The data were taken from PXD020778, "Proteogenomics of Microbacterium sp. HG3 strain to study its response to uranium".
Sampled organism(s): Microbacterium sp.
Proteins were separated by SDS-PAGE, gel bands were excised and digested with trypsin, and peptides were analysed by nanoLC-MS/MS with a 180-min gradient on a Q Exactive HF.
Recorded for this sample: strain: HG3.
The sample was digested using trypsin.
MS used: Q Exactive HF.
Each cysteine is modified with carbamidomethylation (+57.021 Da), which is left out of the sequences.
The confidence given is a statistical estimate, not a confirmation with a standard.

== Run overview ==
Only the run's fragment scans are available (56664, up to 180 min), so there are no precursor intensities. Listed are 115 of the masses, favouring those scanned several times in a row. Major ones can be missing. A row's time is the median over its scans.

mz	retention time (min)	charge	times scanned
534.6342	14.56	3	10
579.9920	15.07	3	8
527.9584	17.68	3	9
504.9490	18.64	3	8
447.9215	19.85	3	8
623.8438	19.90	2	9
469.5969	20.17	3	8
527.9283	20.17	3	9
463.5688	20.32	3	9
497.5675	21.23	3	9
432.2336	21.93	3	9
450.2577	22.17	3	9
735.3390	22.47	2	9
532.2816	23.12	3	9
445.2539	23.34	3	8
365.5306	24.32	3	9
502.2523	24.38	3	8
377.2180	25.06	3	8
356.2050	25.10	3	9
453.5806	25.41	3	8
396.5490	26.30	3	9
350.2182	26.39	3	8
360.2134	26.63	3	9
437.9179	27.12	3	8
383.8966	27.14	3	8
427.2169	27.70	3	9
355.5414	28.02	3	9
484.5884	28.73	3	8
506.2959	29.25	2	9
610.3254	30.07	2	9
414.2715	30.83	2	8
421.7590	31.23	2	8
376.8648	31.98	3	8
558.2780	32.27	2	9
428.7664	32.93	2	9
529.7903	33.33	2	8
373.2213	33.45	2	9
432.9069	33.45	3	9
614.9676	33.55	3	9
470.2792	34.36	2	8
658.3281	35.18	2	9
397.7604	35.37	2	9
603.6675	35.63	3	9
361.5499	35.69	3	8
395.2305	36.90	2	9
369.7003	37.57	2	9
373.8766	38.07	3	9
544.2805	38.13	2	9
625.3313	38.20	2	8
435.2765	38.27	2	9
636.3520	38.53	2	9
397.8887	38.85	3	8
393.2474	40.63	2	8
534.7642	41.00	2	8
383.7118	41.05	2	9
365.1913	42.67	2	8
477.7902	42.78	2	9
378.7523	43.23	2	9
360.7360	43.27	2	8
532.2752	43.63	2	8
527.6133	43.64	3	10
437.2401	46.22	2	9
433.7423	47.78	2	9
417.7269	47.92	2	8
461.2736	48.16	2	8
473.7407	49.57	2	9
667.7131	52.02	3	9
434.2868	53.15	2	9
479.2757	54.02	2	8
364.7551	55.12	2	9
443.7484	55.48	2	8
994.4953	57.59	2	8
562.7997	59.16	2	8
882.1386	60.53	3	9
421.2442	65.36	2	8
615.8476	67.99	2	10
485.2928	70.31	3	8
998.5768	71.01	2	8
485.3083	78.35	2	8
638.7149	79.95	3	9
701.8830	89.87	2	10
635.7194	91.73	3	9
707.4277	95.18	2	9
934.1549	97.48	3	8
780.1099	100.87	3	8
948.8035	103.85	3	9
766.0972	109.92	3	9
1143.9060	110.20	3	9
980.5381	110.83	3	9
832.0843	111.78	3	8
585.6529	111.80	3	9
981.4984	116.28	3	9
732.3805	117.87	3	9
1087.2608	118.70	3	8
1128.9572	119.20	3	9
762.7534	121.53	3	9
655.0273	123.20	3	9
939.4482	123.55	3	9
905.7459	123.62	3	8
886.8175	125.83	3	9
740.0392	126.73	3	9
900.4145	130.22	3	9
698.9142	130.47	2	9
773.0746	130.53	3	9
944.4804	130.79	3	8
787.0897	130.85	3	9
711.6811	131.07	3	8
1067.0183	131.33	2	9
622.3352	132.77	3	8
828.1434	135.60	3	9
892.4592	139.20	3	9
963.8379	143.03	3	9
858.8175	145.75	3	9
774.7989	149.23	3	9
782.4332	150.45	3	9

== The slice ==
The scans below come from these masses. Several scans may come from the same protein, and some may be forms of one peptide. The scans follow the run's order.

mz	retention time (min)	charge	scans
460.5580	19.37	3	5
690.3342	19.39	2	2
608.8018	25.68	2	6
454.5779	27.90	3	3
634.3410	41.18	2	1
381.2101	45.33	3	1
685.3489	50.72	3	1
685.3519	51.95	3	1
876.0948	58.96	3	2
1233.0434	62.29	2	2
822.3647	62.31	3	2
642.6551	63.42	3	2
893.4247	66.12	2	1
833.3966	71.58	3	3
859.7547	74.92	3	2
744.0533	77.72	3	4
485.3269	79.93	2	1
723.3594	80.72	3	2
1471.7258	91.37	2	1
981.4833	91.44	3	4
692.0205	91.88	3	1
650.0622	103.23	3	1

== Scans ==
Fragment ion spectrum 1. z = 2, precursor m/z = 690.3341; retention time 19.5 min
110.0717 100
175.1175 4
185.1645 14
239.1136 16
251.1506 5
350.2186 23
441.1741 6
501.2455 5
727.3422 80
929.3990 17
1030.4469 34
Peak assignments: 110.0717 Imm-H, 175.1175 y1+, 185.1645 a2+, 239.1136 internal HT, 251.1506 internal LH, 350.2186 b3+, 441.1741 internal HTSD, 501.2455 y3+, 727.3422 y5+, 929.3990 y7+, 1030.4469 y8+
Best hit: VLHTSDPEYYR
Estimated confidence: confident
Protein: Leucine--tRNA ligase (leuS, A0A4Y4B777, Microbacterium maritypicum)

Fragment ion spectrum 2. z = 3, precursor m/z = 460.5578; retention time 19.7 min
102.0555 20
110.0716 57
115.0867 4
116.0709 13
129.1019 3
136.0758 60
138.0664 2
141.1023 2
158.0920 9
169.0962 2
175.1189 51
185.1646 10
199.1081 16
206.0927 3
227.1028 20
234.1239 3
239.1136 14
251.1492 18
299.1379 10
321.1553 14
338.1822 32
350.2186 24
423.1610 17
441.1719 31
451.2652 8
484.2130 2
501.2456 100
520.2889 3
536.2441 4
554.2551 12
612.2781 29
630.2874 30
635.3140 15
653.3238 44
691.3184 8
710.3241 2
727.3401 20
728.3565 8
The same neutral mass as scan 1, in a different charge state and at about the same time. Shared peaks include scan 1's b3+, y1+, y3+ and y5+.
Peak assignments: 102.0555 Imm-E, 110.0716 Imm-H, 136.0758 Imm-Y, 158.0920 y1-NH3+, 175.1189 y1+, 185.1646 a2+, 199.1081 internal PE-CO, 227.1028 internal PE, 239.1136 internal HT, 251.1492 internal LH, 321.1553 y2-NH3+, 338.1822 y2+, 350.2186 b3+, 441.1719 internal HTSD, 451.2652 b4+, 501.2456 y3+, 520.2889 b5-H2O+, 612.2781 y4-H2O+, 630.2874 y4+, 635.3140 b6-H2O+, 653.3238 b6+, 727.3401 y5+
Best hit: VLHTSDPEYYR
Estimated confidence: confident
Protein: Leucine--tRNA ligase (leuS, A0A4Y4B777, Microbacterium maritypicum)

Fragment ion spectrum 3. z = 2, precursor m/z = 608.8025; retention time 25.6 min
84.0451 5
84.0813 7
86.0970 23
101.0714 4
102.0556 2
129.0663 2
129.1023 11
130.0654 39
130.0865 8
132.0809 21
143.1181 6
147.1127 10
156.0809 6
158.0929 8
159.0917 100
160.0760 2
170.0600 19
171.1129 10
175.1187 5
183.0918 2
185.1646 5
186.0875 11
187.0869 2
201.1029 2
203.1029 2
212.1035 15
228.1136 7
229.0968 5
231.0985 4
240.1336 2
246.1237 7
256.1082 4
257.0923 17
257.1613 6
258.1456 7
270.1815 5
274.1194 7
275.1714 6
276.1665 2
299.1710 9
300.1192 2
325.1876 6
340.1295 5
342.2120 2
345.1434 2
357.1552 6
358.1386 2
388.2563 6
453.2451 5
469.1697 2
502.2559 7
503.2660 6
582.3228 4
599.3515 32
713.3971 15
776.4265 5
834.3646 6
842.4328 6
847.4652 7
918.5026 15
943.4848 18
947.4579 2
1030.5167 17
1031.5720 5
Peak assignments: 84.0451 Imm-E-H2O, 84.0813 Imm-K-NH3, 86.0970 Imm-L/I, 101.0714 Imm-Q, 102.0556 Imm-E, 129.1023 y1-H2O+, 130.0865 y1-NH3+, 147.1127 y1+, 159.0917 Imm-W, 203.1029 internal TE-CO, 212.1035 internal NP, 231.0985 internal TE, 246.1237 a2+, 256.1082 b2-H2O+, 257.1613 y2-H2O+, 258.1456 y2-NH3+, 274.1194 b2+, 275.1714 y2+, 325.1876 internal PNL, 345.1434 internal TEN, 357.1552 b3-H2O+, 388.2563 y3+, 453.2451 internal PNLQ, 582.3228 y5-NH3+, 599.3515 y5+, 713.3971 y6+, 842.4328 y7+, 943.4848 y8+, 1030.5167 y9+
Best hit: WSTENPNLQK
Estimated confidence: confident
Protein: Class 1b ribonucleoside-diphosphate reductase subunit beta (nrdF, A0ACD4B3N1, Microbacterium maritypicum)
Further peaks fit a co-eluting peptide: NAIAASTAVTAAR (2+), giving 175.1187 y1+, 186.0875 b2+, 299.1710 b3+, 776.4265 y8+, 847.4652 y9+, 918.5026 y10+

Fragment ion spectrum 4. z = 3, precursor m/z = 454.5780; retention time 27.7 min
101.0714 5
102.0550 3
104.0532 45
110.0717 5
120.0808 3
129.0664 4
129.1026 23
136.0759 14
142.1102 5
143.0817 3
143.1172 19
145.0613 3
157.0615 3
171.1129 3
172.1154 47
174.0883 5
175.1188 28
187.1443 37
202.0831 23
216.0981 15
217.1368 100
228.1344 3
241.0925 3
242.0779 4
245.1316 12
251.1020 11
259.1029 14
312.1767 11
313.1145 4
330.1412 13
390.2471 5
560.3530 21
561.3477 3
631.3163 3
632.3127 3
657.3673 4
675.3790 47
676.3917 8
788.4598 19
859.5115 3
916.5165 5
Peak assignments: 101.0714 internal GA-CO, 104.0532 Imm-M, 129.0664 internal GA, 143.1172 internal GL-CO, 145.0613 internal SG, 171.1129 internal GL, 174.0883 internal NS-CO, 175.1188 y1+, 202.0831 internal NS, 216.0981 internal SGA, 217.1368 a2+, 228.1344 internal IN, 241.0925 internal NSG-H2O, 245.1316 b2+, 259.1029 internal NSG, 330.1412 internal NSGA, 390.2471 y3+, 560.3530 y5+, 657.3673 y6-H2O+, 675.3790 y6+, 788.4598 y7+, 859.5115 y8+, 916.5165 y9+
Best hit: MINSGALN[+0.9840]GLSKR
Estimated confidence: confident
Protein: Leucine--tRNA ligase (leuS, A0A4Y4B777, Microbacterium maritypicum)

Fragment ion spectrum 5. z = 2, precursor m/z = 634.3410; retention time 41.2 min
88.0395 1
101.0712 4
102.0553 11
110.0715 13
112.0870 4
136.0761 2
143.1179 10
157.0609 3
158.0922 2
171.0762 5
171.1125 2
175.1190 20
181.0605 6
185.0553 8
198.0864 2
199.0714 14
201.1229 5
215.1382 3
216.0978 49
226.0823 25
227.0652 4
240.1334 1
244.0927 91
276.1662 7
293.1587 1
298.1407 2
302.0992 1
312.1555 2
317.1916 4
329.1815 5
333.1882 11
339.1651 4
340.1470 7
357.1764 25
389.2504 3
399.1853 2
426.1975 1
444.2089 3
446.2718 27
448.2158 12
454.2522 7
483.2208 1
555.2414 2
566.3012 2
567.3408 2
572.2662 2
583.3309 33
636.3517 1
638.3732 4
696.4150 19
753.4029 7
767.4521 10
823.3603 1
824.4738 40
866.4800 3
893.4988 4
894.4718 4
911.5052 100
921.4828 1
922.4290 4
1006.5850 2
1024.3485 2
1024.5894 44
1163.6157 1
Peak assignments: 102.0553 Imm-E, 110.0715 Imm-H, 112.0870 Imm-R-NH3, 158.0922 y1-NH3+, 175.1190 y1+, 201.1229 internal LS, 215.1382 internal LT, 216.0978 a2+, 226.0823 b2-H2O+, 227.0652 b2-NH3+, 244.0927 b2+, 276.1662 y2+, 329.1815 a3+, 339.1651 b3-H2O+, 340.1470 b3-NH3+, 357.1764 b3+, 389.2504 y3+, 426.1975 b4-H2O+, 444.2089 b4+, 446.2718 y4+, 483.2208 b5-H2O+, 555.2414 b6-NH3+, 566.3012 y5-NH3+, 572.2662 b6+, 583.3309 y5+, 696.4150 y6+, 767.4521 y7+, 824.4738 y8+, 893.4988 y9-H2O+, 894.4718 y9-NH3+, 911.5052 y9+, 1006.5850 y10-H2O+, 1024.5894 y10+
Best hit: NELSGALHGLTR
Estimated confidence: confident
Further peaks fit a co-eluting peptide: AVQSNHEGVLIDAIHAAR (3+), giving 171.1125 b2+, 317.1916 y3+, 454.2522 y4+, 638.3732 y6+, 753.4029 y7+, 866.4800 y8+

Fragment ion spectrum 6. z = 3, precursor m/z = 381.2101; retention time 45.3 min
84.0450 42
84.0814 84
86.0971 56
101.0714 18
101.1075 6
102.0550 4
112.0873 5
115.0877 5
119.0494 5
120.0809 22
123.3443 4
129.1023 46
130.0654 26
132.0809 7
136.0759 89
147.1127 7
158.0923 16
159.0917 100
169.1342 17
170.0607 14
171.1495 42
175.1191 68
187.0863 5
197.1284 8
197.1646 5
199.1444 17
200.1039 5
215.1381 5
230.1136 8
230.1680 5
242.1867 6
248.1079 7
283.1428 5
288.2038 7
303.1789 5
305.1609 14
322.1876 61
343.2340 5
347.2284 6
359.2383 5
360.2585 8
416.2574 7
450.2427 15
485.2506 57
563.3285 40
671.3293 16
Peak assignments: 84.0450 Imm-Q-NH3, 84.0814 Imm-K-NH3, 86.0971 Imm-L/I, 101.0714 Imm-Q, 101.1075 a1+, 112.0873 Imm-R-NH3, 120.0809 Imm-F, 136.0759 Imm-Y, 158.0923 y1-NH3+, 159.0917 Imm-W, 175.1191 y1+, 197.1284 internal LT-H2O, 215.1381 internal LT, 230.1136 internal TQ, 242.1867 b2+, 305.1609 y2-NH3+, 322.1876 y2+, 343.2340 b3+, 485.2506 y3+, 671.3293 y4+
Best hit: KLTQWYFR
Estimated confidence: confident
Protein: Leucine--tRNA ligase (leuS, A0A4Y4B777, Microbacterium maritypicum)

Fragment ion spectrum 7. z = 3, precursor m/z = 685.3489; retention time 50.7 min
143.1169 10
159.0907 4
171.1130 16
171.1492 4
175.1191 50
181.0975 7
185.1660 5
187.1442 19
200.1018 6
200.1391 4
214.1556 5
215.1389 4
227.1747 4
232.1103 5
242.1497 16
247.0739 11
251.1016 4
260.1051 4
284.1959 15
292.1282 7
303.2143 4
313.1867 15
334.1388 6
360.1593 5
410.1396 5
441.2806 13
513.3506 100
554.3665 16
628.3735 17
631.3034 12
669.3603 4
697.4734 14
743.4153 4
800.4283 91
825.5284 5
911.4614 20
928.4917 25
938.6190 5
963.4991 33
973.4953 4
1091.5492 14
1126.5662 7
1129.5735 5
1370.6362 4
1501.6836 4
Peak assignments: 175.1191 y1+, 200.1018 internal AQ, 200.1391 b2+, 214.1556 internal QI-CO, 227.1747 internal II, 242.1497 internal QI, 247.0739 internal MD, 292.1282 internal YQ, 303.2143 y2+, 313.1867 internal AQI, 360.1593 internal IMD, 410.1396 internal MDY, 441.2806 b4+, 513.3506 y4+, 554.3665 b5+, 628.3735 y5+, 743.4153 y6+, 800.4283 b7+, 911.4614 y8-NH3+, 928.4917 y8+, 963.4991 b8+, 1091.5492 y9+, 1126.5662 b9+
Best hit: KAQIIMDYYQGDDPLKR
Estimated confidence: confident
Protein: Class 1b ribonucleoside-diphosphate reductase subunit beta (nrdF, A0ACD4B3N1, Microbacterium maritypicum)

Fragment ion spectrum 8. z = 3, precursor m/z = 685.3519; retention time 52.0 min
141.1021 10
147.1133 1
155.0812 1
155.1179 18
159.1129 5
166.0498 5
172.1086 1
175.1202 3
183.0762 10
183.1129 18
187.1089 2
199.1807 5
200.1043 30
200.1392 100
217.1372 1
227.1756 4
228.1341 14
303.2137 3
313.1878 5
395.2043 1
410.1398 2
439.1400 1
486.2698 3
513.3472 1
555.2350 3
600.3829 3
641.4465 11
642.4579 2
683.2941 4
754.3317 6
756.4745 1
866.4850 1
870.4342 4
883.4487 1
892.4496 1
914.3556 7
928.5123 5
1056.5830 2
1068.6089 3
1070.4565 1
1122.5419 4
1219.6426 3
Peak assignments: 147.1133 y1+, 172.1086 a2+, 183.0762 b2-NH3+, 200.1043 b2+, 303.2137 y2+, 313.1878 b3+, 410.1398 internal MDY, 641.4465 y5+, 756.4745 y6+, 1056.5830 y9+, 1219.6426 y10+
Best hit: AQIIMDYYQGDDPLKRK
Estimated confidence: confident
Protein: Class 1b ribonucleoside-diphosphate reductase subunit beta (nrdF, A0ACD4B3N1, Microbacterium maritypicum)

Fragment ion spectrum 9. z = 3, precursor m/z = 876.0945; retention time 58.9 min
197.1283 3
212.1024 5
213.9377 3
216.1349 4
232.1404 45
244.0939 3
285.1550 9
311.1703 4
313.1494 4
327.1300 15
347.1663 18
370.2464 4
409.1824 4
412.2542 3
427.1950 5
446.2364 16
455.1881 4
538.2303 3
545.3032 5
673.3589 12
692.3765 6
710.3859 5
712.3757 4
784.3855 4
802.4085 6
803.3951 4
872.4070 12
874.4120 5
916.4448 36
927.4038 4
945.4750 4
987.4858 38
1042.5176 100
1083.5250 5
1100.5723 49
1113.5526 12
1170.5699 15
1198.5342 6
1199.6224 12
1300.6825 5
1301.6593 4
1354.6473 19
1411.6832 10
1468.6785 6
Peak assignments: 197.1283 internal PV, 212.1024 internal PN, 216.1349 b2+, 232.1404 y2+, 244.0939 internal DQ, 311.1703 internal PVN, 327.1300 internal PND, 347.1663 y3+, 412.2542 b4+, 446.2364 y4+, 455.1881 internal PNDQ, 545.3032 y5+, 673.3589 y6+, 712.3757 b6+, 784.3855 y7-H2O+, 802.4085 y7+, 872.4070 b7+, 916.4448 y8+, 987.4858 y9+, 1100.5723 y10+, 1198.5342 b10+, 1199.6224 y11+, 1300.6825 y12+
Best hit: KSPVNWCPNDQTVLANEQVVDGR
Estimated confidence: confident
Protein: Leucine--tRNA ligase (leuS, A0A4Y4B777, Microbacterium maritypicum)
Further peaks fit a co-eluting peptide: LGIGGPSGAPAAADELAER (2+), giving 710.3859 b9+, 1042.5176 y10+, 1113.5526 y11+, 1170.5699 y12+, 1411.6832 y15+

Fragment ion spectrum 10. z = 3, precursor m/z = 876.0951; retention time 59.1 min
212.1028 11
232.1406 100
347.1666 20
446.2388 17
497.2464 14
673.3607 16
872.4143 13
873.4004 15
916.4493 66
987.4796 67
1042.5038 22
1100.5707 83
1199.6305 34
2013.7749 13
The same precursor as scan 9 and at about the same time. The peaks in common include that scan's y2+, y3+, y4+, y6+, y8+, y9+, y10+ and y11+.
Peak assignments: 212.1028 internal PN, 232.1406 y2+, 347.1666 y3+, 446.2388 y4+, 673.3607 y6+, 872.4143 b7+, 916.4493 y8+, 987.4796 y9+, 1100.5707 y10+, 1199.6305 y11+
Best hit: KSPVNWCPNDQTVLANEQVVDGR
Estimated confidence: probable
Protein: Leucine--tRNA ligase (leuS, A0A4Y4B777, Microbacterium maritypicum)

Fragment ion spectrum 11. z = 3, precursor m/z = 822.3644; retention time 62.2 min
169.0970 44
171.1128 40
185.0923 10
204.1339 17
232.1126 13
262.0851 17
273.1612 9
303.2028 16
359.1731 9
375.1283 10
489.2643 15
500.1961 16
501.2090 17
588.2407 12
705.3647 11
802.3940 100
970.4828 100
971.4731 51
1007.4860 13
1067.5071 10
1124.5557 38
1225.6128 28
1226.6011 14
Peak assignments: 169.0970 internal PA, 204.1339 y2+, 262.0851 internal TC, 303.2028 y3+, 489.2643 y5+, 500.1961 internal PTDAD, 501.2090 b5-H2O+, 588.2407 b6-H2O+, 802.3940 y8+, 970.4828 y10+, 1067.5071 y11-H2O+
Best hit: EAGFNSEITCVDGDPAPTDADVGK
Estimated confidence: possible

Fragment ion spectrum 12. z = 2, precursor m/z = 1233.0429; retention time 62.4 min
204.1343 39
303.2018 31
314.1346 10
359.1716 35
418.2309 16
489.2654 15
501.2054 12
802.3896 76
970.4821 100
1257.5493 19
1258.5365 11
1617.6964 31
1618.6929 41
Peak assignments: 204.1343 y2+, 303.2018 y3+, 314.1346 internal PTD, 418.2309 y4+, 489.2654 y5+, 501.2054 b5-H2O+, 802.3896 y8+, 970.4821 y10+, 1257.5493 y13+, 1617.6964 y16+, 1618.6929 y16+ 13C
Best hit: EAGFNSEITCVDGDPAPTDADVGK
Estimated confidence: probable

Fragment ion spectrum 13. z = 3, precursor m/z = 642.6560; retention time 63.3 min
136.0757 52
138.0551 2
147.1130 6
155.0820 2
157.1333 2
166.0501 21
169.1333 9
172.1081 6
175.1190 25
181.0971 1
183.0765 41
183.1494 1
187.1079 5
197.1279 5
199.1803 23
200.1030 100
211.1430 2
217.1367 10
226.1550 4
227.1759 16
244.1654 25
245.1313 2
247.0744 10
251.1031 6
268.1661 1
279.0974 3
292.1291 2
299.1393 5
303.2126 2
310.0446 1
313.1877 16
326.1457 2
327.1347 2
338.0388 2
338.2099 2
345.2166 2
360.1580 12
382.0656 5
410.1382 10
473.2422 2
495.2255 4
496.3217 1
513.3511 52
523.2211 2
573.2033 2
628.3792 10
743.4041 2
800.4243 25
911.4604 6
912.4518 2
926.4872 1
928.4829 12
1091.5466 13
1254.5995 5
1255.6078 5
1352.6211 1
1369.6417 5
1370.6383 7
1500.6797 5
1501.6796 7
Compared with scan 7, the neutral mass is about 128.08 Da lighter. The peaks in common include scan 7's y1+, y2+, y4+, y5+, y6+, y8+ and y9+.
Peak assignments: 136.0757 Imm-Y, 172.1081 a2+, 175.1190 y1+, 183.0765 b2-NH3+, 183.1494 internal PL-CO, 199.1803 internal II-CO, 200.1030 b2+, 211.1430 internal PL, 217.1367 internal IM-CO, 227.1759 internal II, 245.1313 internal IM, 247.0744 internal MD, 251.1031 internal DY-CO, 279.0974 internal DY, 292.1291 internal YQ, 299.1393 internal YY-CO, 303.2126 y2+, 313.1877 b3+, 327.1347 internal YY, 360.1580 internal IMD, 410.1382 internal MDY, 473.2422 internal IIMD, 496.3217 y4-NH3+, 513.3511 y4+, 523.2211 internal IMDY, 573.2033 internal MDYY, 628.3792 y5+, 743.4041 y6+, 800.4243 y7+, 911.4604 y8-NH3+, 928.4829 y8+, 1091.5466 y9+, 1254.5995 y10+, 1255.6078 y10+ 13C, 1352.6211 y11-NH3+, 1369.6417 y11+, 1370.6383 y11+ 13C, 1500.6797 y12+, 1501.6796 y12+ 13C
Best hit: AQIIMDYYQGDDPLKR
Estimated confidence: confident
Protein: Class 1b ribonucleoside-diphosphate reductase subunit beta (nrdF, A0ACD4B3N1, Microbacterium maritypicum)

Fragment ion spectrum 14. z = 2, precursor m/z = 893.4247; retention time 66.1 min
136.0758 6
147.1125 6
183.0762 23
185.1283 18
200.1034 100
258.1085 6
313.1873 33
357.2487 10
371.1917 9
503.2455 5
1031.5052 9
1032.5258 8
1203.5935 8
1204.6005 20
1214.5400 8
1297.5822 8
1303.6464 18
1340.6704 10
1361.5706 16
Against scan 8, the neutral mass is about 268.20 Da lighter. The peaks in common include scan 8's b2+, b3+ and y1+.
Peak assignments: 136.0758 Imm-Y, 147.1125 y1+, 183.0762 b2-NH3+, 200.1034 b2+, 313.1873 b3+, 357.2487 y3+
Best hit: AQIIM[+15.9949]DYYQGDDPLK
Estimated confidence: probable
Protein: Class 1b ribonucleoside-diphosphate reductase subunit beta (nrdF, A0ACD4B3N1, Microbacterium maritypicum)

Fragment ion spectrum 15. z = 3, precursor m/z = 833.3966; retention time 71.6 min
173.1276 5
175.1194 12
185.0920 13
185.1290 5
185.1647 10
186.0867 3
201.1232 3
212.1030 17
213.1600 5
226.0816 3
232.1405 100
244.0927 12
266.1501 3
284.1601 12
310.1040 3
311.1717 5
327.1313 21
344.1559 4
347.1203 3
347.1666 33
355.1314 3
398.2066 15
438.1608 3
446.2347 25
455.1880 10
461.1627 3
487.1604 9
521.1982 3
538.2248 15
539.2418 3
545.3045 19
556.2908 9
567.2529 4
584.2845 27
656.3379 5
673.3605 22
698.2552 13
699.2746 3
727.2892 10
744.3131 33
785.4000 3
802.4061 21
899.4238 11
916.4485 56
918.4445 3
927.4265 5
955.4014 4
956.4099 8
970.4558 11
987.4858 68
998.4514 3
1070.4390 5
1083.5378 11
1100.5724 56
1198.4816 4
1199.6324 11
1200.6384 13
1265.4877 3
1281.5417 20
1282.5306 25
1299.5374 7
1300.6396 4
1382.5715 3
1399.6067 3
Compared with scan 9, this peptide measures about 128.09 Da lighter. Recurring here: scan 9's y4+, y5+, y6+, y7+, y8+, y9+, y10+ and y11+. Shifted by that mass: that scan's b4+ to 284.1601 (b3+ here), b6+ to 584.2845 (b5+ here), b7+ to 744.3131 (b6+ here), b10+ to 1070.4390 (b9+ here).
Peak assignments: 173.1276 internal TV-CO, 175.1194 y1+, 185.0920 b2+, 185.1290 internal LA, 185.1647 internal VL-CO, 186.0867 internal AN, 201.1232 internal TV, 212.1030 internal PN, 213.1600 internal VL, 232.1405 y2+, 244.0927 internal DQ, 266.1501 b3-H2O+, 284.1601 b3+, 311.1717 internal PVN, 327.1313 internal PND, 347.1666 y3+, 398.2066 b4+, 446.2347 y4+, 455.1880 internal PNDQ, 461.1627 internal NWC, 487.1604 internal CPND, 545.3045 y5+, 556.2908 a5+, 567.2529 b5-NH3+, 584.2845 b5+, 656.3379 y6-NH3+, 673.3605 y6+, 727.2892 b6-NH3+, 744.3131 b6+, 802.4061 y7+, 899.4238 y8-NH3+, 916.4485 y8+, 955.4014 b8+, 970.4558 y9-NH3+, 987.4858 y9+, 1070.4390 b9+, 1083.5378 y10-NH3+, 1100.5724 y10+, 1198.4816 b10+, 1199.6324 y11+, 1200.6384 y11+ 13C, 1281.5417 b11-H2O+, 1282.5306 b11-NH3+, 1299.5374 b11+
Best hit: SPVNWCPNDQTVLANEQVVDGR
Estimated confidence: confident
Protein: Leucine--tRNA ligase (leuS, A0A4Y4B777, Microbacterium maritypicum)

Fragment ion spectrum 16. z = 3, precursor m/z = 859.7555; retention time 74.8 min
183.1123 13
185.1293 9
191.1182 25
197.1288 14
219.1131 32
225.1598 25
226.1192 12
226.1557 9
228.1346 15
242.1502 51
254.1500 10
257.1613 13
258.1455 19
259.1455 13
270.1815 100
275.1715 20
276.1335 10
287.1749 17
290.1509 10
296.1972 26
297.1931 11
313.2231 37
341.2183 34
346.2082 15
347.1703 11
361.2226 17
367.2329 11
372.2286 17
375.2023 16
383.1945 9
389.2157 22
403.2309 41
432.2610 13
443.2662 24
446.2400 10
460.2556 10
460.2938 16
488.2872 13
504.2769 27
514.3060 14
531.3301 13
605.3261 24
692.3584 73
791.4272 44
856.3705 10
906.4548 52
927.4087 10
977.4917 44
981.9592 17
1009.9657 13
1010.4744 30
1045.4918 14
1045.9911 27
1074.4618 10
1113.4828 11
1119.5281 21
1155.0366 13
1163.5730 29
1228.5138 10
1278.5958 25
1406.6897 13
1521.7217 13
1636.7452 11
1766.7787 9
Peak assignments: 185.1293 internal LA, 191.1182 internal AF-CO, 197.1288 internal PV, 219.1131 internal AF, 226.1192 internal AGP, 242.1502 internal GLA, 254.1500 internal GPV, 257.1613 y2-H2O+, 258.1455 y2-NH3+, 270.1815 b3+, 275.1715 y2+, 276.1335 internal FAG, 290.1509 internal AFA, 313.2231 a4+, 341.2183 b4+, 346.2082 y3+, 347.1703 internal AFAG, 383.1945 internal GPVE, 389.2157 internal GLAF, 403.2309 y4+, 460.2938 a5+, 488.2872 b5+, 504.2769 y5+, 605.3261 y6+, 692.3584 y7+, 791.4272 y8+, 906.4548 y9+, 977.4917 y10+, 1009.9657 y19++, 1045.4918 y20++, 1045.9911 y20++ 13C, 1163.5730 y11+, 1278.5958 y12+, 1406.6897 y13+, 1521.7217 y14+, 1636.7452 y15+
Best hit: VGLAFAGPVEDDKDWADVSTTGAQK
Estimated confidence: confident
Protein: Leucine--tRNA ligase (leuS, A0A4Y4B777, Microbacterium maritypicum)

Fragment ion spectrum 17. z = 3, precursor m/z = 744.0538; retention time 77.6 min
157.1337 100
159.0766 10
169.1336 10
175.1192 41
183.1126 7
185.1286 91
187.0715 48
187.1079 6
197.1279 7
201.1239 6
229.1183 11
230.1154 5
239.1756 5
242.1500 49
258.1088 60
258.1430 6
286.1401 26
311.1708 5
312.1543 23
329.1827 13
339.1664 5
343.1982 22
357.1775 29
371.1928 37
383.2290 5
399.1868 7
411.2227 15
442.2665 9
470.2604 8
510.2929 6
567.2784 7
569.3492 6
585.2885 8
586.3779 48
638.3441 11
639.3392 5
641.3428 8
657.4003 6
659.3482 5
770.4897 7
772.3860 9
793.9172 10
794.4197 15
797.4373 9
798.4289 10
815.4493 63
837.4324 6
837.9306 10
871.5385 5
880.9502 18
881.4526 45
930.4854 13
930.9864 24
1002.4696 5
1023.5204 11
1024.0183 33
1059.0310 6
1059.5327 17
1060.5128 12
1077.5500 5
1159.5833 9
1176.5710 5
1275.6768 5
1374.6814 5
Peak assignments: 157.1337 a2+, 159.0766 internal GE-CO, 169.1336 internal PV-CO, 175.1192 y1+, 185.1286 b2+, 187.0715 internal GE, 187.1079 internal VS, 197.1279 internal PV, 201.1239 internal EV-CO, 229.1183 internal EV, 242.1500 b3+, 258.1088 internal AGE, 286.1401 internal GEV, 312.1543 internal PVD, 343.1982 a4+, 357.1775 internal AGEV, 371.1928 b4+, 399.1868 internal SPVD, 411.2227 internal PVDV, 442.2665 a5+, 470.2604 b5+, 510.2929 internal PVDVV, 569.3492 y5-NH3+, 586.3779 y5+, 638.3441 y12++, 793.9172 y15++, 794.4197 y15++ 13C, 797.4373 y8-H2O+, 798.4289 y8-NH3+, 815.4493 y8+, 837.4324 y16++, 837.9306 y16++ 13C, 880.9502 y17++, 1023.5204 y20++, 1059.0310 y21++, 1059.5327 y10-H2O+, 1060.5128 y10-NH3+, 1077.5500 y10+, 1159.5833 y11-NH3+, 1275.6768 y12+
Best hit: IAGEVSSPVDVVFDGGDAALRR
Estimated confidence: confident
Protein: Leucine--tRNA ligase (leuS, A0A4Y4B777, Microbacterium maritypicum)

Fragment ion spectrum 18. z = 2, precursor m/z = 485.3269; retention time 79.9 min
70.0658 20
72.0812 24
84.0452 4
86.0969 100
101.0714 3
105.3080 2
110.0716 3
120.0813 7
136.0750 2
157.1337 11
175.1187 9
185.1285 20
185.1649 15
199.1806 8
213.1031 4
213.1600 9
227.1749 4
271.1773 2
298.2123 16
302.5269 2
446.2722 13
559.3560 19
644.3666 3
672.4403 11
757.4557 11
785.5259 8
Peak assignments: 86.0969 Imm-L/I, 157.1337 a2+, 175.1187 y1+, 185.1285 b2+, 199.1806 internal LL-CO, 227.1749 internal LL, 271.1773 y2-NH3+, 298.2123 b3+, 446.2722 y4+, 559.3560 y5+, 672.4403 y6+, 785.5259 y7+
Best hit: LALLIGTLR
Estimated confidence: confident

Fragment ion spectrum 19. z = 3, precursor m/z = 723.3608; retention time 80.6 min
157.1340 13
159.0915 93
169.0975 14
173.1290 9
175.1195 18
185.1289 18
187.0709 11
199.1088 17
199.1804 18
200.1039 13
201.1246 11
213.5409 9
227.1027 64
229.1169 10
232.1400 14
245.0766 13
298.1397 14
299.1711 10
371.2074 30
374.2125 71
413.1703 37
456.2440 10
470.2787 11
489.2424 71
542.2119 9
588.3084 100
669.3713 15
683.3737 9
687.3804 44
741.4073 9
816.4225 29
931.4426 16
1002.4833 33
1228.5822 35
Peak assignments: 157.1340 a2+, 159.0915 Imm-W, 169.0975 internal AP, 175.1195 y1+, 185.1289 b2+, 187.0709 internal AD, 199.1088 internal PE-CO, 200.1039 internal GAA, 201.1246 internal EV-CO, 227.1027 internal PE, 229.1169 internal EV, 232.1400 y2+, 245.0766 internal DE, 298.1397 internal EAP, 299.1711 internal VGAA, 371.2074 b3+, 374.2125 y4+, 413.1703 internal PEAD, 470.2787 b4+, 489.2424 y5+, 542.2119 internal PEADE, 588.3084 y6+, 669.3713 b7+, 687.3804 y7+, 816.4225 y8+, 931.4426 y9+, 1002.4833 y10+, 1228.5822 y12+
Best hit: IAWVGAAAEAPEADEVVDAAGR
Estimated confidence: confident

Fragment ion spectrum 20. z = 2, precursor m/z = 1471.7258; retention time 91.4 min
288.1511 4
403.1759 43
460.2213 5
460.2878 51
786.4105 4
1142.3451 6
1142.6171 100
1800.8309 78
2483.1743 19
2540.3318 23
Peak assignments: 288.1511 b2+, 403.1759 b3+, 460.2878 y4+, 786.4105 y7+, 1142.6171 y11+, 1800.8309 b16+, 2483.1743 b23+
Best hit: RMDSLLTSTYSSETLDGVLSPNDTLAR
Estimated confidence: unlikely
Next best: RMDSILTSTYSSETLDGVLSPNDTLAR - unlikely

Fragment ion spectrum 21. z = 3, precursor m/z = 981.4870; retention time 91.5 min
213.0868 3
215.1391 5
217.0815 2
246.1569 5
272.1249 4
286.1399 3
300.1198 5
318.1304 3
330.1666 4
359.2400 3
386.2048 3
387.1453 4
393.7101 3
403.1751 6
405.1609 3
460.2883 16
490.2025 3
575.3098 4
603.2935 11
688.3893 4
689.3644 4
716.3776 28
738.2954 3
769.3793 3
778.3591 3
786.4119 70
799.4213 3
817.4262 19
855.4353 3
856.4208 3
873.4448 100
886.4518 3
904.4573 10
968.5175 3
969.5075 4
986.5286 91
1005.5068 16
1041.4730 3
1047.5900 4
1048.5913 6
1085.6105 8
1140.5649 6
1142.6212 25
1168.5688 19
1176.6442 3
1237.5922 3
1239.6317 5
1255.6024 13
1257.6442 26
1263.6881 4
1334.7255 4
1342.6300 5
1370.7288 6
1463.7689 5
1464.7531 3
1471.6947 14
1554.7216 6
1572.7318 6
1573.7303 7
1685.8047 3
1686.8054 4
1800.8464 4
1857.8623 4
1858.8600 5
Peak assignments: 215.1391 internal LT, 217.0815 internal SE, 246.1569 y2+, 272.1249 internal DGV, 286.1399 internal LDG, 300.1198 internal SET-H2O, 318.1304 internal SET, 330.1666 internal TLD, 359.2400 y3+, 393.7101 y7++, 403.1751 b3+, 405.1609 internal SSET, 460.2883 y4+, 575.3098 y5+, 603.2935 b5+, 689.3644 y6+, 716.3776 b6+, 769.3793 y7-NH3+, 778.3591 b14-NH3++, 786.4119 y7+, 799.4213 b7-H2O+, 817.4262 b7+, 855.4353 y8-H2O+, 856.4208 y8-NH3+, 873.4448 y8+, 886.4518 b8-H2O+, 904.4573 b8+, 968.5175 y9-H2O+, 969.5075 y9-NH3+, 986.5286 y9+, 1005.5068 b9+, 1142.6212 y11+, 1168.5688 b10+, 1237.5922 b11-H2O+, 1239.6317 y12-H2O+, 1255.6024 b11+, 1257.6442 y12+, 1342.6300 b12+, 1370.7288 y13+, 1554.7216 b14-H2O+, 1572.7318 b14+, 1573.7303 b14+ 13C, 1685.8047 b15+, 1686.8054 b15+ 13C, 1800.8464 b16+, 1857.8623 b17+, 1858.8600 b17+ 13C
Best hit: RMDSLLTSTYSSETLDGVLSPNDTLAR
Estimated confidence: possible
Next best: RMDSILTSTYSSETLDGVLSPNDTLAR - possible

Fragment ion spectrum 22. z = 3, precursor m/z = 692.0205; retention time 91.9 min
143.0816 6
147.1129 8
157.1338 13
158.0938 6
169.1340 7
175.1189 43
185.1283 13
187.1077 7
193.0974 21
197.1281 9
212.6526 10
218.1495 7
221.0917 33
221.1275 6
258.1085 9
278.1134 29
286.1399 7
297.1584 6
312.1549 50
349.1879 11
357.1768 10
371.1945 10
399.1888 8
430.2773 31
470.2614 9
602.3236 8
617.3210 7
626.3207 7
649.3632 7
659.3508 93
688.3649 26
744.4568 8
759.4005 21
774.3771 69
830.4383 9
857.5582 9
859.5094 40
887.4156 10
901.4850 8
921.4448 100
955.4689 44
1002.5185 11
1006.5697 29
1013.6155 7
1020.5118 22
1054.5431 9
Relative to scan 17, this peptide measures about 156.10 Da lighter. Recurring here: scan 17's b2+, b4+, b5+ and y1+. Shifted by that mass: that scan's y5+ to 430.2773 (y4+ here), y8+ to 659.3508 (y7+ here), y10+ to 921.4448 (y9+ here).
Peak assignments: 143.0816 internal AA, 157.1338 a2+, 158.0938 y1-NH3+, 169.1340 internal PV-CO, 175.1189 y1+, 185.1283 b2+, 187.1077 internal VS, 197.1281 internal PV, 258.1085 internal AGE, 286.1399 internal GEV, 312.1549 internal PVD, 357.1768 internal AGEV, 371.1945 b4+, 399.1888 internal SPVD, 430.2773 y4+, 470.2614 b5+, 602.3236 y6+, 626.3207 b7-H2O+, 659.3508 y7+, 774.3771 y8+, 921.4448 y9+, 955.4689 b10+, 1020.5118 y10+, 1054.5431 b11+
Best hit: IAGEVSSPVDVVFDGGDAALR
Estimated confidence: confident
Protein: Leucine--tRNA ligase (leuS, A0A4Y4B777, Microbacterium maritypicum)
Further peaks fit a co-eluting peptide: GYGVFPIGGQFLK (2+), giving 147.1129 y1+, 221.0917 b2+, 278.1134 b3+, 649.3632 y6+, 859.5094 y8+, 1006.5697 y9+

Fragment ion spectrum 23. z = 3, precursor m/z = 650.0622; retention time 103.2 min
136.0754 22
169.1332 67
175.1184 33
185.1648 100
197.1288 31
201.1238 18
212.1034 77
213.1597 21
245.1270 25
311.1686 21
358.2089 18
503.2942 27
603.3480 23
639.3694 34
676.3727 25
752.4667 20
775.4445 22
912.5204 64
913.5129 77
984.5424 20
Peak assignments: no assignments
Best hit: not identified

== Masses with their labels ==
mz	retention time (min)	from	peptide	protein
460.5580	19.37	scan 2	VLHTSDPEYYR	leuS
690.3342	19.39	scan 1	VLHTSDPEYYR	leuS
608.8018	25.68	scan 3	WSTENPNLQK	nrdF
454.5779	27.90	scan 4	MINSGALN[+0.9840]GLSKR	leuS
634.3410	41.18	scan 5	NELSGALHGLTR	-
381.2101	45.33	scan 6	KLTQWYFR	leuS
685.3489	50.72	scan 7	KAQIIMDYYQGDDPLKR	nrdF
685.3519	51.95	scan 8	AQIIMDYYQGDDPLKRK	nrdF
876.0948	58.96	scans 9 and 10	KSPVNWCPNDQTVLANEQVVDGR	leuS
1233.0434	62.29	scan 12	EAGFNSEITCVDGDPAPTDADVGK	-
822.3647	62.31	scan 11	EAGFNSEITCVDGDPAPTDADVGK (uncertain)	-
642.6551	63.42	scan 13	AQIIMDYYQGDDPLKR	nrdF
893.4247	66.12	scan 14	AQIIM[+15.9949]DYYQGDDPLK	nrdF
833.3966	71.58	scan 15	SPVNWCPNDQTVLANEQVVDGR	leuS
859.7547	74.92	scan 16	VGLAFAGPVEDDKDWADVSTTGAQK	leuS
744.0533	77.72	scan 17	IAGEVSSPVDVVFDGGDAALRR	leuS
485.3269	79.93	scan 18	LALLIGTLR	-
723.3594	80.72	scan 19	IAWVGAAAEAPEADEVVDAAGR	-
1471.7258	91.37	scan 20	RMDSLLTSTYSSETLDGVLSPNDTLAR (only a guess)	-
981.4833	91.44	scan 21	RMDSLLTSTYSSETLDGVLSPNDTLAR (I or L uncertain)	-
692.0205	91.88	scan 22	IAGEVSSPVDVVFDGGDAALR	leuS
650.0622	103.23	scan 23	unknown	-

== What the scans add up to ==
- Scans 1, 2, 4, 6, 9, 10, 15, 16, 17 and 22: 8 peptides of Leucine--tRNA ligase (leuS, A0A4Y4B777, Microbacterium maritypicum). These scans cover residues 140-150, 169-191, 203-210, 428-440, 652-676 and 684-705 of its 863 residues.
- Scans 3, 7, 8, 13 and 14: 5 peptides of Class 1b ribonucleoside-diphosphate reductase subunit beta (nrdF, A0ACD4B3N1, Microbacterium maritypicum). These scans cover residues 130-157 of its 325 residues.